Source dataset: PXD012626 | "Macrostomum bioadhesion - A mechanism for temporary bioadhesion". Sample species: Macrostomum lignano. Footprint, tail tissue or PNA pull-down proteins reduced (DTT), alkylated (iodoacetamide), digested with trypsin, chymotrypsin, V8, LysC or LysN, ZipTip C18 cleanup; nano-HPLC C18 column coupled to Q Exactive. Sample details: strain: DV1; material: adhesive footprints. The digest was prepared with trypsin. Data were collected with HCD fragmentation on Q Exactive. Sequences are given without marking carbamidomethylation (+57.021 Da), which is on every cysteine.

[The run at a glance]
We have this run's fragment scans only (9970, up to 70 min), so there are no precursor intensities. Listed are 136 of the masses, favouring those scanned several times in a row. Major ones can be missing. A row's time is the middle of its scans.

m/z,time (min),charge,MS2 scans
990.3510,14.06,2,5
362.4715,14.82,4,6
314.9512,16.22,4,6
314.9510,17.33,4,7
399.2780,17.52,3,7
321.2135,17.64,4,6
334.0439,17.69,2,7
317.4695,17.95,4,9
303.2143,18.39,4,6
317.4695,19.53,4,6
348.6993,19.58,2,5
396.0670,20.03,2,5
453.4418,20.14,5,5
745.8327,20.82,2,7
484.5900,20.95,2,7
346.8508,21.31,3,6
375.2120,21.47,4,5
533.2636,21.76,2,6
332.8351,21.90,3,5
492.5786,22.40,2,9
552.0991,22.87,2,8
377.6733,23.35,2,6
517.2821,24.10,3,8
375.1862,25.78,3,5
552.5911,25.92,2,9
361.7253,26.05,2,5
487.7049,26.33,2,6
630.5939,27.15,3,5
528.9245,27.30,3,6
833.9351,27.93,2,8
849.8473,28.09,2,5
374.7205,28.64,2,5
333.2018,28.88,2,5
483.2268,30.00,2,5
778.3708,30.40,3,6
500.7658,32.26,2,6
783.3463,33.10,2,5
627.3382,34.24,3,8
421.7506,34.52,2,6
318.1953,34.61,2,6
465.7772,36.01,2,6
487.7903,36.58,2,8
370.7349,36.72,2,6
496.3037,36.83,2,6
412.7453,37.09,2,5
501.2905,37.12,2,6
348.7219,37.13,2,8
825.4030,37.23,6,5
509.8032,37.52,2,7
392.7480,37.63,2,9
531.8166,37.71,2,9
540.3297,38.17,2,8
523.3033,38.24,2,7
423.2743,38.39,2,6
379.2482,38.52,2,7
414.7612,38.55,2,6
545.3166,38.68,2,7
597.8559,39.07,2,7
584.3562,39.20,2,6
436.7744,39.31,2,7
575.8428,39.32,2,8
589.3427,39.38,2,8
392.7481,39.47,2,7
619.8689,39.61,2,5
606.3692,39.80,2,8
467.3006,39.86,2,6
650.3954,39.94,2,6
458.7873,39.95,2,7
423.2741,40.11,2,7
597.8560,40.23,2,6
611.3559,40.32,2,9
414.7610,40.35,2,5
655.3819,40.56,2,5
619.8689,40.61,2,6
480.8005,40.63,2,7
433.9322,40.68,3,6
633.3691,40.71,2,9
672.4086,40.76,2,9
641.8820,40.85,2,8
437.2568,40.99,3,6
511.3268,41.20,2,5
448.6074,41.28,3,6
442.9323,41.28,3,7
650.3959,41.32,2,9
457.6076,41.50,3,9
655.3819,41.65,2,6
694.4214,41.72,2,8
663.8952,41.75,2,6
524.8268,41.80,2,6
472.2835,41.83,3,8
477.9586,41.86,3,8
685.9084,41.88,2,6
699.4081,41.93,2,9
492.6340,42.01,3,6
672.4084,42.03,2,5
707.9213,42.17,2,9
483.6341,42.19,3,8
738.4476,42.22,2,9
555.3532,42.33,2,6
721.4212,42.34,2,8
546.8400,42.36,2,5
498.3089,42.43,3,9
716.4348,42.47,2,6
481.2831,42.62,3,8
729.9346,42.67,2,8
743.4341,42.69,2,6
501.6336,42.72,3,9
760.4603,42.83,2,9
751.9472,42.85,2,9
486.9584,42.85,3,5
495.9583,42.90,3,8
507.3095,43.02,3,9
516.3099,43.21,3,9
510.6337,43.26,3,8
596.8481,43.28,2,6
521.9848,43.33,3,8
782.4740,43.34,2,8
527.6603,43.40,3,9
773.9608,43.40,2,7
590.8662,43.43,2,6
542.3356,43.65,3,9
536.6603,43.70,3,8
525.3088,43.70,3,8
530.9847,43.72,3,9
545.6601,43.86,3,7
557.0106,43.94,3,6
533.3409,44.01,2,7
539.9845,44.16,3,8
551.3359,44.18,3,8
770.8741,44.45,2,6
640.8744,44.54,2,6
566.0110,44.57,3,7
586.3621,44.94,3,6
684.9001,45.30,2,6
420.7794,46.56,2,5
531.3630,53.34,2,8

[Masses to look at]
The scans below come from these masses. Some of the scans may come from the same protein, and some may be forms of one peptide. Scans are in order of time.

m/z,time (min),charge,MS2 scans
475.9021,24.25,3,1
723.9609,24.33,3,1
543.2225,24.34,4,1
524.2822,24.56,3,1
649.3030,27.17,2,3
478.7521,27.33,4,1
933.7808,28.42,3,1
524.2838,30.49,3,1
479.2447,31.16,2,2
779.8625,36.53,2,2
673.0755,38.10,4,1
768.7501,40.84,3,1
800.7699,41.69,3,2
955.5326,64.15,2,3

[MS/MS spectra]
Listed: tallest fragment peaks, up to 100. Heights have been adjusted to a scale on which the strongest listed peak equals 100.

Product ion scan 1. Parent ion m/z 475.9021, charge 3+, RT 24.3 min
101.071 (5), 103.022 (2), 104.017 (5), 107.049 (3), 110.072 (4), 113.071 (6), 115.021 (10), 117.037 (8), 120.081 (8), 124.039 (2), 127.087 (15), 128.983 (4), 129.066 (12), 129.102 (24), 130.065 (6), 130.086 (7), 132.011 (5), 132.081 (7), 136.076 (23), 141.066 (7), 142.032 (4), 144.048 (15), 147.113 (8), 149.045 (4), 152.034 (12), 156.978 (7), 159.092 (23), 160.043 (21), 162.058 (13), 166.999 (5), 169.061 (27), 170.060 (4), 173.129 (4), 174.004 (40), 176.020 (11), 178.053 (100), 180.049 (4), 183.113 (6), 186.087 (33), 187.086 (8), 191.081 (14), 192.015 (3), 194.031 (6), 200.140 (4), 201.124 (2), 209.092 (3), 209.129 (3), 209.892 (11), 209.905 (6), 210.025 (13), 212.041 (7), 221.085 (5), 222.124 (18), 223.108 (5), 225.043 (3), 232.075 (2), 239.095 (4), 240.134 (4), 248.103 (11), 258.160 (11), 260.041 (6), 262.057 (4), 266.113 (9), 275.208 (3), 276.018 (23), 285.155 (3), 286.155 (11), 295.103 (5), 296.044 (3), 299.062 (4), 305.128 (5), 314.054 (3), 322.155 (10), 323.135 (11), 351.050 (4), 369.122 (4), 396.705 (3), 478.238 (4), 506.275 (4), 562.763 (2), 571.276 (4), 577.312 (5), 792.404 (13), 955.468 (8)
Annotated peaks: {"147.113": "y1", "275.208": "y2", "506.275": "y4", "577.312": "y5", "792.404": "y7", "396.705": "y7 2+", "955.468": "y8", "478.238": "y8 2+", "571.276": "y9 2+", "186.087": "b2", "285.155": "b3", "129.102": "y1-H2O", "130.086": "y1-NH3", "562.763": "y9-NH3 2+", "169.061": "b2-NH3", "101.071": "Q immonium", "136.076": "Y immonium", "159.092": "W immonium"}
What it could be:
  GQVWYSQACAKK (99%)

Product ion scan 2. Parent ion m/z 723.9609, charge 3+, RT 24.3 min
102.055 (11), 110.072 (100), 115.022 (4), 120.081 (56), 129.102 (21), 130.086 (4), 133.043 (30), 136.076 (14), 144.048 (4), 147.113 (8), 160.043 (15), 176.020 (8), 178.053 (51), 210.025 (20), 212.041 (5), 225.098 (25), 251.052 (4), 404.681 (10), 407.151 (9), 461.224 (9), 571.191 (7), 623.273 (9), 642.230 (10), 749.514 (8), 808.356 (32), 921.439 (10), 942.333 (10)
Annotated peaks: {"147.113": "y1", "623.273": "y4", "808.356": "y6", "404.681": "y6 2+", "921.439": "y7", "461.224": "y7 2+", "225.098": "b2", "571.191": "b5", "642.230": "b6", "407.151": "b8 2+", "942.333": "b9", "129.102": "y1-H2O", "130.086": "y1-NH3", "102.055": "E immonium", "110.072": "H immonium", "120.081": "F immonium", "133.043": "C(cam) immonium"}
What it could be:
  HSDCAANGECFLGQCRCK (99%)

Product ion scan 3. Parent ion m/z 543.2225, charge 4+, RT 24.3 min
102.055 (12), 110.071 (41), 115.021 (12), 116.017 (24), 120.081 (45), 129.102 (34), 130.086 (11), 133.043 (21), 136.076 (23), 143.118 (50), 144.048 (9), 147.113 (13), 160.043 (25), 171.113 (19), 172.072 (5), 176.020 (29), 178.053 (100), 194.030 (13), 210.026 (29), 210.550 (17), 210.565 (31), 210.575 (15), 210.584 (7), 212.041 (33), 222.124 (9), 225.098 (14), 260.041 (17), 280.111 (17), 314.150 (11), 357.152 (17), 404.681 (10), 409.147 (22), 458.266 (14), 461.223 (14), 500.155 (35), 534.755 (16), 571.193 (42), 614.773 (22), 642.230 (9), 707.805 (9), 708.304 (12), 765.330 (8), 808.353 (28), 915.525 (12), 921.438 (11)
The same neutral mass as scan 2, at another charge and at about the same time. Recurring here: that scan's b2, b5, b6, y1, y6, y6 2+, y7 and y7 2+.
Annotated peaks: {"147.113": "y1", "808.353": "y6", "404.681": "y6 2+", "921.438": "y7", "461.223": "y7 2+", "534.755": "y8 2+", "614.773": "y9 2+", "707.805": "y11 2+", "225.098": "b2", "500.155": "b4", "571.193": "b5", "642.230": "b6", "129.102": "y1-H2O", "130.086": "y1-NH3", "102.055": "E immonium", "110.071": "H immonium", "120.081": "F immonium", "133.043": "C(cam) immonium", "708.304": "y11 2+ 13C"}
What it could be:
  HSDCAANGECFLGQCRCK (99%)

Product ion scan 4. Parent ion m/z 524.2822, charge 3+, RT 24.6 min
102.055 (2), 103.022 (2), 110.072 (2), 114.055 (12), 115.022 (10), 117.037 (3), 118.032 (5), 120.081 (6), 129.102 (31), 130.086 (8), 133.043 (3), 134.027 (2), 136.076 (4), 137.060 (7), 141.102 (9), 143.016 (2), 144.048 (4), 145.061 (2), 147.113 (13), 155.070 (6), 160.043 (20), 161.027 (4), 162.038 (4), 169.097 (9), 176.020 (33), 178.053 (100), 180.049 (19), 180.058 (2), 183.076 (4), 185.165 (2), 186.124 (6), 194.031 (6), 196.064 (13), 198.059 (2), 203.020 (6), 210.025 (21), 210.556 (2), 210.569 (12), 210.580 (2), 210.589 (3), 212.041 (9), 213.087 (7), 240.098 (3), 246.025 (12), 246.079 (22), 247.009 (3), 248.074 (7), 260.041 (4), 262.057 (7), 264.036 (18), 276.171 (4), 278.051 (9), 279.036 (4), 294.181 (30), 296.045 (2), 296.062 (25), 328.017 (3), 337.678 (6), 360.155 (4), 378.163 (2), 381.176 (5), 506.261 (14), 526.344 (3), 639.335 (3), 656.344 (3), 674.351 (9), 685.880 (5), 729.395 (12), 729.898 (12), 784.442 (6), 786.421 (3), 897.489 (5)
Annotated peaks: no assignments
What it could be: no reliable match

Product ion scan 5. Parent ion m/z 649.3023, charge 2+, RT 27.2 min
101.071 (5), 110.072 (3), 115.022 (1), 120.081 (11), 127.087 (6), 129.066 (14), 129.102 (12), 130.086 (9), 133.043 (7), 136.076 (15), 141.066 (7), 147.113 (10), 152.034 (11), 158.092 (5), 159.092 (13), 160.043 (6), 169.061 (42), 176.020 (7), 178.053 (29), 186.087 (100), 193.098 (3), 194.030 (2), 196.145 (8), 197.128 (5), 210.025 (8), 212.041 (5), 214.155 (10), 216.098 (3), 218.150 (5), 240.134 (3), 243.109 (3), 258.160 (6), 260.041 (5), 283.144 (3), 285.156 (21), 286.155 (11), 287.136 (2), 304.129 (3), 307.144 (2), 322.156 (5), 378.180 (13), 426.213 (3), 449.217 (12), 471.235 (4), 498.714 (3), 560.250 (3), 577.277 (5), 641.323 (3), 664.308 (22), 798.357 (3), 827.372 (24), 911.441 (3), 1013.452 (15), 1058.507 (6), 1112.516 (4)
Relative to scan 1, the neutral mass is about 128.09 Da lighter. Shared peaks include scan 1's b2, b3 and y1. Moved by the same mass: that scan's y4 to 378.180 (y3 here), y5 to 449.217 (y4 here), y7 to 664.308 (y6 here), y8 to 827.372 (y7 here).
Annotated peaks: {"147.113": "y1", "218.150": "y2", "378.180": "y3", "449.217": "y4", "577.277": "y5", "664.308": "y6", "827.372": "y7", "1013.452": "y8", "1112.516": "y9", "186.087": "b2", "285.156": "b3", "471.235": "b4", "129.102": "y1-H2O", "130.086": "y1-NH3", "560.250": "y5-NH3", "498.714": "y8-NH3 2+", "169.061": "b2-NH3", "158.092": "a2", "216.098": "internal SQ", "258.160": "internal VW-CO", "286.155": "internal VW", "287.136": "internal SQA", "101.071": "Q immonium", "133.043": "C(cam) immonium", "136.076": "Y immonium", "159.092": "W immonium"}
What it could be:
  GQVWYSQACAK (99%)

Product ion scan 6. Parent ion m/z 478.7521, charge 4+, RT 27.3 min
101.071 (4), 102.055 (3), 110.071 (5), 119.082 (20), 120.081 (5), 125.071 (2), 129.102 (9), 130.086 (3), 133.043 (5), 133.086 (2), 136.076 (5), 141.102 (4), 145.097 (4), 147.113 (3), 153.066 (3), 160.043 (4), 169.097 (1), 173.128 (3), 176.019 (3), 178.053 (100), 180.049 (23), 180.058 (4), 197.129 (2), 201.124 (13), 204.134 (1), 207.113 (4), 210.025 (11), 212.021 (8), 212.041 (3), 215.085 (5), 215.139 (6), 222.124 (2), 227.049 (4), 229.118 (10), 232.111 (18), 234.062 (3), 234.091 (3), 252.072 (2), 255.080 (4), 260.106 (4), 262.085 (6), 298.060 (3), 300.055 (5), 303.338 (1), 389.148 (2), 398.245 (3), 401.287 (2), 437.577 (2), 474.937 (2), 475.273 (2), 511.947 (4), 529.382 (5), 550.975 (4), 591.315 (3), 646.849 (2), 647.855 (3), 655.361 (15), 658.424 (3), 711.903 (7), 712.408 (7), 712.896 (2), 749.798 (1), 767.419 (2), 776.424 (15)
Annotated peaks: {"147.113": "y1", "529.382": "y4", "658.424": "y5", "398.245": "y6 2+", "655.361": "y10 2+", "711.903": "y11 2+", "474.937": "y11 3+", "776.424": "y12 2+", "550.975": "y13 3+", "262.085": "b2", "129.102": "y1-H2O", "130.086": "y1-NH3", "646.849": "y10-NH3 2+", "767.419": "y12-H2O 2+", "234.091": "a2", "102.055": "E immonium", "110.071": "H immonium", "133.043": "C(cam) immonium", "475.273": "y11 3+ 13C", "712.408": "y11 2+ 13C"}
What it could be:
  TCVELPRTCHELRLK (99%)

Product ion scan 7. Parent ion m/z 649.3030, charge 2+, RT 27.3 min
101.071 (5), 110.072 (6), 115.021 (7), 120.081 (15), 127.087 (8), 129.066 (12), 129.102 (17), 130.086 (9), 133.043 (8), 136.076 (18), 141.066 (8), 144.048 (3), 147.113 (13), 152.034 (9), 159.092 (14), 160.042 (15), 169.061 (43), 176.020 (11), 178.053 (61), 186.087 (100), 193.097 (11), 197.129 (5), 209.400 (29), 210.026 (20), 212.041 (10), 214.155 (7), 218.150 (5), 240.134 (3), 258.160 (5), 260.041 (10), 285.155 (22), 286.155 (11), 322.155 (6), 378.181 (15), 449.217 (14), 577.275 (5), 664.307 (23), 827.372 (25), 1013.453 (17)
Same precursor as scan 5 and at about the same time. Shared peaks include scan 5's y1, y2, y3, y4, y5, y6, y7 and y8.
Annotated peaks: {"147.113": "y1", "218.150": "y2", "378.181": "y3", "449.217": "y4", "577.275": "y5", "664.307": "y6", "827.372": "y7", "1013.453": "y8", "186.087": "b2", "285.155": "b3", "129.102": "y1-H2O", "130.086": "y1-NH3", "169.061": "b2-NH3", "258.160": "internal VW-CO", "286.155": "internal VW", "101.071": "Q immonium", "133.043": "C(cam) immonium", "136.076": "Y immonium", "159.092": "W immonium"}
What it could be:
  GQVWYSQACAK (99%)

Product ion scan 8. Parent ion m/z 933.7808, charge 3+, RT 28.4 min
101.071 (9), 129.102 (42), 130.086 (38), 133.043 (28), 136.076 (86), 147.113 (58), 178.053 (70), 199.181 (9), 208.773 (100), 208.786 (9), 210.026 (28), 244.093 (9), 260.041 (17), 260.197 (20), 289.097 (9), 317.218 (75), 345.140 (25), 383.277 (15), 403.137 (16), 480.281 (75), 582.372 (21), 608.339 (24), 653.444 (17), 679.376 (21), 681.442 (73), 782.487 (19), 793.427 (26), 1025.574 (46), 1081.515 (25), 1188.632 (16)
Annotated peaks: {"147.113": "y1", "260.197": "y2", "317.218": "y3", "480.281": "y4", "608.339": "y5", "679.376": "y6", "793.427": "y7", "1081.515": "y9", "383.277": "b3", "582.372": "b6", "681.442": "b7", "782.487": "b8", "1025.574": "b10", "1188.632": "b11", "129.102": "y1-H2O", "130.086": "y1-NH3", "199.181": "a2", "653.444": "a7", "244.093": "internal QD", "289.097": "internal QC", "345.140": "internal TQD", "403.137": "internal CNQ", "101.071": "Q immonium", "133.043": "C(cam) immonium", "136.076": "Y immonium"}
What it could be:
  IIRGAAVTQDYCNQQCQNAQYGLK (99%)

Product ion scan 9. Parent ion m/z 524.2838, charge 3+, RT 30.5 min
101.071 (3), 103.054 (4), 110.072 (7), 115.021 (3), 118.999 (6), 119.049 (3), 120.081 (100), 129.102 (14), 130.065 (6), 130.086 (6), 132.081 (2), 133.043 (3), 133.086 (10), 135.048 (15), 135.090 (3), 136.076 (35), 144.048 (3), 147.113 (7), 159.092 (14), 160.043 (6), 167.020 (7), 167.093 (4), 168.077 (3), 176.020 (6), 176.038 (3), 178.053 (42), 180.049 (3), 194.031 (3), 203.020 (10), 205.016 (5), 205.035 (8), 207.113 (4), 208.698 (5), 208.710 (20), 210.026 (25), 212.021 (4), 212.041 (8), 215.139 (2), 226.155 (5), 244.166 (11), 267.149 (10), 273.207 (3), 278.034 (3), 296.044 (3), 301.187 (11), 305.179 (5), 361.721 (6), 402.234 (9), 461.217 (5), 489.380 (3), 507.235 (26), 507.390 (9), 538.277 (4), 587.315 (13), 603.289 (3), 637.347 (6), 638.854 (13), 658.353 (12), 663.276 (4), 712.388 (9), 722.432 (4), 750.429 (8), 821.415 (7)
Annotated peaks: {"147.113": "y1", "244.166": "y2", "301.187": "y3", "402.234": "y4", "587.315": "y6", "658.353": "y7", "821.415": "y8", "638.854": "y12 2+", "712.388": "y13 2+", "538.277": "b4", "637.347": "b5", "750.429": "b6", "129.102": "y1-H2O", "130.086": "y1-NH3", "226.155": "y2-H2O", "267.149": "a2", "722.432": "a6", "101.071": "Q immonium", "120.081": "F immonium", "136.076": "Y immonium"}
What it could be:
  FFSRVIYAGQTGPK (99%)

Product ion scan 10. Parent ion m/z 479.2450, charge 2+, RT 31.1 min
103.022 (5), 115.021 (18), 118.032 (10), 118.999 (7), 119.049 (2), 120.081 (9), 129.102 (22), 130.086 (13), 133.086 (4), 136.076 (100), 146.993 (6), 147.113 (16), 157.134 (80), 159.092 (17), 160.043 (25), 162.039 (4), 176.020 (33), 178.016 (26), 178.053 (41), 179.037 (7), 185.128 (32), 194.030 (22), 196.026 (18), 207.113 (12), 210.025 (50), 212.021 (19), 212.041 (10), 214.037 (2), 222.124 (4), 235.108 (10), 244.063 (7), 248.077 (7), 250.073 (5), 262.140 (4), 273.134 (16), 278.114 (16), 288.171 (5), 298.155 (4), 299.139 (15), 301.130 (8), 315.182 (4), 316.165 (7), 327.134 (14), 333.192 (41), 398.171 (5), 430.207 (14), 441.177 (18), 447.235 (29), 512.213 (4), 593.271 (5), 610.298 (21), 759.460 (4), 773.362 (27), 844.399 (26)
Annotated peaks: {"147.113": "y1", "333.192": "y2", "447.235": "y3", "610.298": "y4", "773.362": "y5", "844.399": "y6", "185.128": "b2", "129.102": "y1-H2O", "130.086": "y1-NH3", "315.182": "y2-H2O", "316.165": "y2-NH3", "430.207": "y3-NH3", "593.271": "y4-NH3", "157.134": "a2", "207.113": "internal AY-CO", "235.108": "internal AY", "273.134": "internal NW-CO", "278.114": "internal YN", "299.139": "internal YY-CO", "301.130": "internal NW", "327.134": "internal YY", "398.171": "internal AYY", "441.177": "internal YYN", "512.213": "internal AYYN", "136.076": "Y immonium", "159.092": "W immonium"}
What it could be:
  IAYYNWK (99%)

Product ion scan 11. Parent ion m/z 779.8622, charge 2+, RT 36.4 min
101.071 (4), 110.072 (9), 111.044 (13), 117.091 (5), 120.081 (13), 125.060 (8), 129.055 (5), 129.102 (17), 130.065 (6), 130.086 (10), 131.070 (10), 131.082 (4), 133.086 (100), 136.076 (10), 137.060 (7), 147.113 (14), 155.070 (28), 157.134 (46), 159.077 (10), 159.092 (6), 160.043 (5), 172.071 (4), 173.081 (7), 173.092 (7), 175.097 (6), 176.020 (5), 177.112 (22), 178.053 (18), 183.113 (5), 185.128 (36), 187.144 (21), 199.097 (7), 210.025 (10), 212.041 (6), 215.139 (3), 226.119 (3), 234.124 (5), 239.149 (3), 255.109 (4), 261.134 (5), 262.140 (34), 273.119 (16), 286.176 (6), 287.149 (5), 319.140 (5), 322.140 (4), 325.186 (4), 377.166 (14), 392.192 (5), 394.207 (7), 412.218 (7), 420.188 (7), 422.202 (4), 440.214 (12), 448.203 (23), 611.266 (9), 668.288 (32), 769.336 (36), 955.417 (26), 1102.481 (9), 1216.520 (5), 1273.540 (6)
Annotated peaks: {"147.113": "y1", "262.140": "y2", "377.166": "y3", "448.203": "y4", "611.266": "y5", "668.288": "y6", "769.336": "y7", "955.417": "y8", "1102.481": "y9", "1216.520": "y10", "1273.540": "y11", "185.128": "b2", "286.176": "b3", "129.102": "y1-H2O", "130.086": "y1-NH3", "325.186": "b4-H2O", "440.214": "b5-NH3", "157.134": "a2", "131.082": "internal TG-CO", "159.077": "internal TG", "172.071": "internal GN", "173.092": "internal AT", "255.109": "internal TGN-H2O", "273.119": "internal TGN", "319.140": "internal GNF", "322.140": "internal TGY", "420.188": "internal TGNF", "120.081": "F immonium", "136.076": "Y immonium", "159.092": "W immonium"}
What it could be:
  LATGNFWTGYADDK (99%)

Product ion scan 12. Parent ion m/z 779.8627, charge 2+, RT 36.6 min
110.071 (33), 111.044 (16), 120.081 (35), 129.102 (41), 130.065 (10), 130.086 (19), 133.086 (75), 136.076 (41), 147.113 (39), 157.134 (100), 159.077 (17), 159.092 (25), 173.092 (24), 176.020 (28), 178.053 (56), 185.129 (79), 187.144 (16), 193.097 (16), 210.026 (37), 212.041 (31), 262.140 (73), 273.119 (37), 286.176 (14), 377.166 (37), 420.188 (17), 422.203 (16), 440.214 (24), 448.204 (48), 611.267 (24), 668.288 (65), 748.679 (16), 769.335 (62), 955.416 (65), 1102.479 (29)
The same precursor as scan 11 and at about the same time. The peaks in common include scan 11's y2, y3, y4, y5, y6, y7, y8 and y9.
Annotated peaks: {"147.113": "y1", "262.140": "y2", "377.166": "y3", "448.204": "y4", "611.267": "y5", "668.288": "y6", "769.335": "y7", "955.416": "y8", "1102.479": "y9", "185.129": "b2", "286.176": "b3", "129.102": "y1-H2O", "130.086": "y1-NH3", "440.214": "b5-NH3", "157.134": "a2", "159.077": "internal TG", "173.092": "internal AT", "273.119": "internal TGN", "420.188": "internal TGNF", "120.081": "F immonium", "136.076": "Y immonium", "159.092": "W immonium"}
What it could be:
  LATGNFWTGYADDK (99%)

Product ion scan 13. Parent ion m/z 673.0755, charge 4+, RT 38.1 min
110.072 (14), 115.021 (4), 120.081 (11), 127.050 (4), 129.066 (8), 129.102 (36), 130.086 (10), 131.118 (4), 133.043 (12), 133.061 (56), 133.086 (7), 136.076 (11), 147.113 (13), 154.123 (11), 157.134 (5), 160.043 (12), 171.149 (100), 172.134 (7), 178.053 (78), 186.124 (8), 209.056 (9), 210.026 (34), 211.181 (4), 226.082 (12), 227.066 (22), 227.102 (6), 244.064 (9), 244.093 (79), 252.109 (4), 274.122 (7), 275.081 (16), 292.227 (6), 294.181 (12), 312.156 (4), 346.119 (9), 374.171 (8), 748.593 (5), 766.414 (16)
Annotated peaks: {"147.113": "y1", "294.181": "y2", "244.093": "b2", "129.102": "y1-H2O", "130.086": "y1-NH3", "226.082": "b2-H2O", "227.066": "b2-NH3", "120.081": "F immonium", "136.076": "Y immonium"}
What it could be:
  QDQDEYATASYQKAQAAAREGLFK (60%)

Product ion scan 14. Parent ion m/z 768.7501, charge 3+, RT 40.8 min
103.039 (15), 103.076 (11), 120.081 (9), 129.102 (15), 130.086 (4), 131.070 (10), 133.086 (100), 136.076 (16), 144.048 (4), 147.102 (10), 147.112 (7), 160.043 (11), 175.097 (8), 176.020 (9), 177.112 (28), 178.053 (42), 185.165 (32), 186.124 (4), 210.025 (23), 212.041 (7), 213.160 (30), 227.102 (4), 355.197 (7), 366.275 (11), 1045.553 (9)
Annotated peaks: no assignments
What it could be: unassigned

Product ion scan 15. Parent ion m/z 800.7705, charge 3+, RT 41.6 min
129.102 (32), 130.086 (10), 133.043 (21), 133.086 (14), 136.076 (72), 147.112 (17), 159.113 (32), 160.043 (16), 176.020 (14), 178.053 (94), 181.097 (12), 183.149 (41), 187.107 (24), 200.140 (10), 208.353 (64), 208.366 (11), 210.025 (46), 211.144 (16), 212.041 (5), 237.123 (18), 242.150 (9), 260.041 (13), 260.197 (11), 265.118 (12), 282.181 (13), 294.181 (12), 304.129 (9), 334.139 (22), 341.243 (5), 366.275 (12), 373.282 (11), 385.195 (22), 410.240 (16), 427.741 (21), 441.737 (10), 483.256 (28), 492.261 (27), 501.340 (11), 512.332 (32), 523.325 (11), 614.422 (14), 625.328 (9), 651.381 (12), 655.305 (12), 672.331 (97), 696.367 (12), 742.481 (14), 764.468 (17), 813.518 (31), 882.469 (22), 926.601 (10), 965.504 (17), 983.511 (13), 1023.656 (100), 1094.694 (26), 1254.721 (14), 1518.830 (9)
Annotated peaks: {"147.112": "y1", "260.197": "y2", "373.282": "y3", "501.340": "y4", "614.422": "y5", "742.481": "y6", "813.518": "y7", "926.601": "y8", "1023.656": "y9", "512.332": "y9 2+", "1094.694": "y10", "1254.721": "y11", "1518.830": "y13", "187.107": "b2", "672.331": "b7", "385.195": "b8 2+", "882.469": "b9", "441.737": "b9 2+", "983.511": "b10", "492.261": "b10 2+", "129.102": "y1-H2O", "130.086": "y1-NH3", "655.305": "b7-NH3", "965.504": "b10-H2O", "483.256": "b10-H2O 2+", "159.113": "a2", "183.149": "internal PI-CO", "200.140": "internal AK", "211.144": "internal PI", "237.123": "internal TY-CO", "242.150": "internal QL", "265.118": "internal TY", "282.181": "internal APL", "410.240": "internal PLAQ", "523.325": "internal PLAQL", "651.381": "internal PLAQLQ", "133.043": "C(cam) immonium", "136.076": "Y immonium"}
What it could be:
  SVAKGDNPITYCAPLAQLQLLK (99%)

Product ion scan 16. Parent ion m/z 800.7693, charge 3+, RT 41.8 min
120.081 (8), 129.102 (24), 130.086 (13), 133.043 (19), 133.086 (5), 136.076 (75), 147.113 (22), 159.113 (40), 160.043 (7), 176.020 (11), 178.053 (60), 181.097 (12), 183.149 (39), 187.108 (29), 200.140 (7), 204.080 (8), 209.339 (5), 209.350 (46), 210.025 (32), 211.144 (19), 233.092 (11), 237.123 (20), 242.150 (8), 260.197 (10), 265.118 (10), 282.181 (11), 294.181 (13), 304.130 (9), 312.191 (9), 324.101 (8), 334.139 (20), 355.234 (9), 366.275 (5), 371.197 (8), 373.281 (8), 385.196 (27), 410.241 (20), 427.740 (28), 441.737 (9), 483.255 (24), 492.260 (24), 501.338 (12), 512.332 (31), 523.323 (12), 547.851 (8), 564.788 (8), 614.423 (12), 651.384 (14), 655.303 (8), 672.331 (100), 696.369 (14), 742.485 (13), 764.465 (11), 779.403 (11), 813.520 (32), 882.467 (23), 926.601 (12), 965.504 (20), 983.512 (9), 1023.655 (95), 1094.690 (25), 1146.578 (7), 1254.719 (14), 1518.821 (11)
The same precursor as scan 15 and at about the same time. Recurring here: scan 15's y6, y7, y8, y9, y9 2+, y10, y11 and y13.
Annotated peaks: {"147.113": "y1", "260.197": "y2", "373.281": "y3", "501.338": "y4", "614.423": "y5", "742.485": "y6", "813.520": "y7", "926.601": "y8", "1023.655": "y9", "512.332": "y9 2+", "1094.690": "y10", "547.851": "y10 2+", "1254.719": "y11", "1518.821": "y13", "187.108": "b2", "672.331": "b7", "385.196": "b8 2+", "882.467": "b9", "441.737": "b9 2+", "983.512": "b10", "492.260": "b10 2+", "1146.578": "b11", "129.102": "y1-H2O", "130.086": "y1-NH3", "655.303": "b7-NH3", "965.504": "b10-H2O", "483.255": "b10-H2O 2+", "564.788": "b11-H2O 2+", "159.113": "a2", "183.149": "internal PI-CO", "200.140": "internal AK", "211.144": "internal PI", "237.123": "internal TY-CO", "242.150": "internal QL", "265.118": "internal TY", "282.181": "internal APL", "294.181": "internal PIT-H2O", "312.191": "internal PIT", "324.101": "internal YC", "355.234": "internal LQL", "410.241": "internal PLAQ", "523.323": "internal PLAQL", "651.384": "internal PLAQLQ", "133.043": "C(cam) immonium", "136.076": "Y immonium"}
What it could be:
  SVAKGDNPITYCAPLAQLQLLK (99%)

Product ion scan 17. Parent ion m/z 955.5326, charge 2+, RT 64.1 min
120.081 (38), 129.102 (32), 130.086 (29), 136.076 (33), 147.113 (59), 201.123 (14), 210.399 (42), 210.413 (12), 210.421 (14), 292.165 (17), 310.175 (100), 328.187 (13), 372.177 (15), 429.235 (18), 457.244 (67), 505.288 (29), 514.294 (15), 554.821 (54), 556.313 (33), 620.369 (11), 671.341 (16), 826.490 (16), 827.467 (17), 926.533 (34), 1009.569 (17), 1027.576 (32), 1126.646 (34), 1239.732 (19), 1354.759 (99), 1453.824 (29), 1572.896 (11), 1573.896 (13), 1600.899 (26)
Annotated peaks: {"147.113": "y1", "310.175": "y2", "457.244": "y3", "556.313": "y4", "671.341": "y5", "826.490": "y14 2+", "372.177": "b3", "827.467": "b7", "926.533": "b8", "1027.576": "b9", "514.294": "b9 2+", "1126.646": "b10", "1239.732": "b11", "620.369": "b11 2+", "1354.759": "b12", "1453.824": "b13", "1600.899": "b14", "129.102": "y1-H2O", "130.086": "y1-NH3", "292.165": "y2-H2O", "1009.569": "b9-H2O", "505.288": "b9-H2O 2+", "554.821": "b10-H2O 2+", "1572.896": "a14", "201.123": "internal VT", "328.187": "internal VID", "429.235": "internal TVID", "120.081": "F immonium", "136.076": "Y immonium", "1573.896": "a14 13C"}
What it could be:
  (+42.01)-TDLLRSVVTVIDVFYK (99%)

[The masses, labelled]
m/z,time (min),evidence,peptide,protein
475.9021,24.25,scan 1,GQVWYSQACAKK,Cubilin (A0A1I8IDT4)
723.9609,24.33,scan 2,HSDCAANGECFLGQCRCK,Cubilin (A0A1I8IDT4)
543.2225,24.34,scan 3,HSDCAANGECFLGQCRCK,Cubilin (A0A1I8IDT4)
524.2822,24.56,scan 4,unlabelled,-
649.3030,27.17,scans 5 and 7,GQVWYSQACAK,Cubilin (A0A1I8IDT4)
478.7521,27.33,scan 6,TCVELPRTCHELRLK,Cubilin (A0A1I8IDT4)
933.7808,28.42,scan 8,IIRGAAVTQDYCNQQCQNAQYGLK,a variant or close relative of WSC domain-containing protein (A0A267DDF4)
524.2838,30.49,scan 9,FFSRVIYAGQTGPK,Cubilin (A0A1I8IDT4)
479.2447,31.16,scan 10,IAYYNWK,Cubilin (A0A1I8IDT4)
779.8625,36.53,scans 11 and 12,LATGNFWTGYADDK,Cubilin (A0A1I8IDT4)
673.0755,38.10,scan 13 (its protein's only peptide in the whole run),QDQDEYATASYQKAQAAAREGLFK (uncertain),"acetyl-CoA C-acetyltransferase (A0A267FIG1), if the peptide is right (rests on one peptide)"
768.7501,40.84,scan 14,unlabelled,-
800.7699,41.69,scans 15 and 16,SVAKGDNPITYCAPLAQLQLLK,Cubilin (A0A1I8IDT4)
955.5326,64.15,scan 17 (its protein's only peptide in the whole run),(+42.01)-TDLLRSVVTVIDVFYK,"FLG2 of Homo sapiens, a contaminant (rests on one peptide)"

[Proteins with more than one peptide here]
- Scans 1, 2, 3, 5, 6, 7, 9, 10, 11, 12, 15 and 16: 8 peptides of Cubilin (A0A1I8IDT4). These scans cover residues 291-302, 549-562, 817-830, 853-859, 905-922, 1051-1065 and 1310-1331 of its 3553 residues.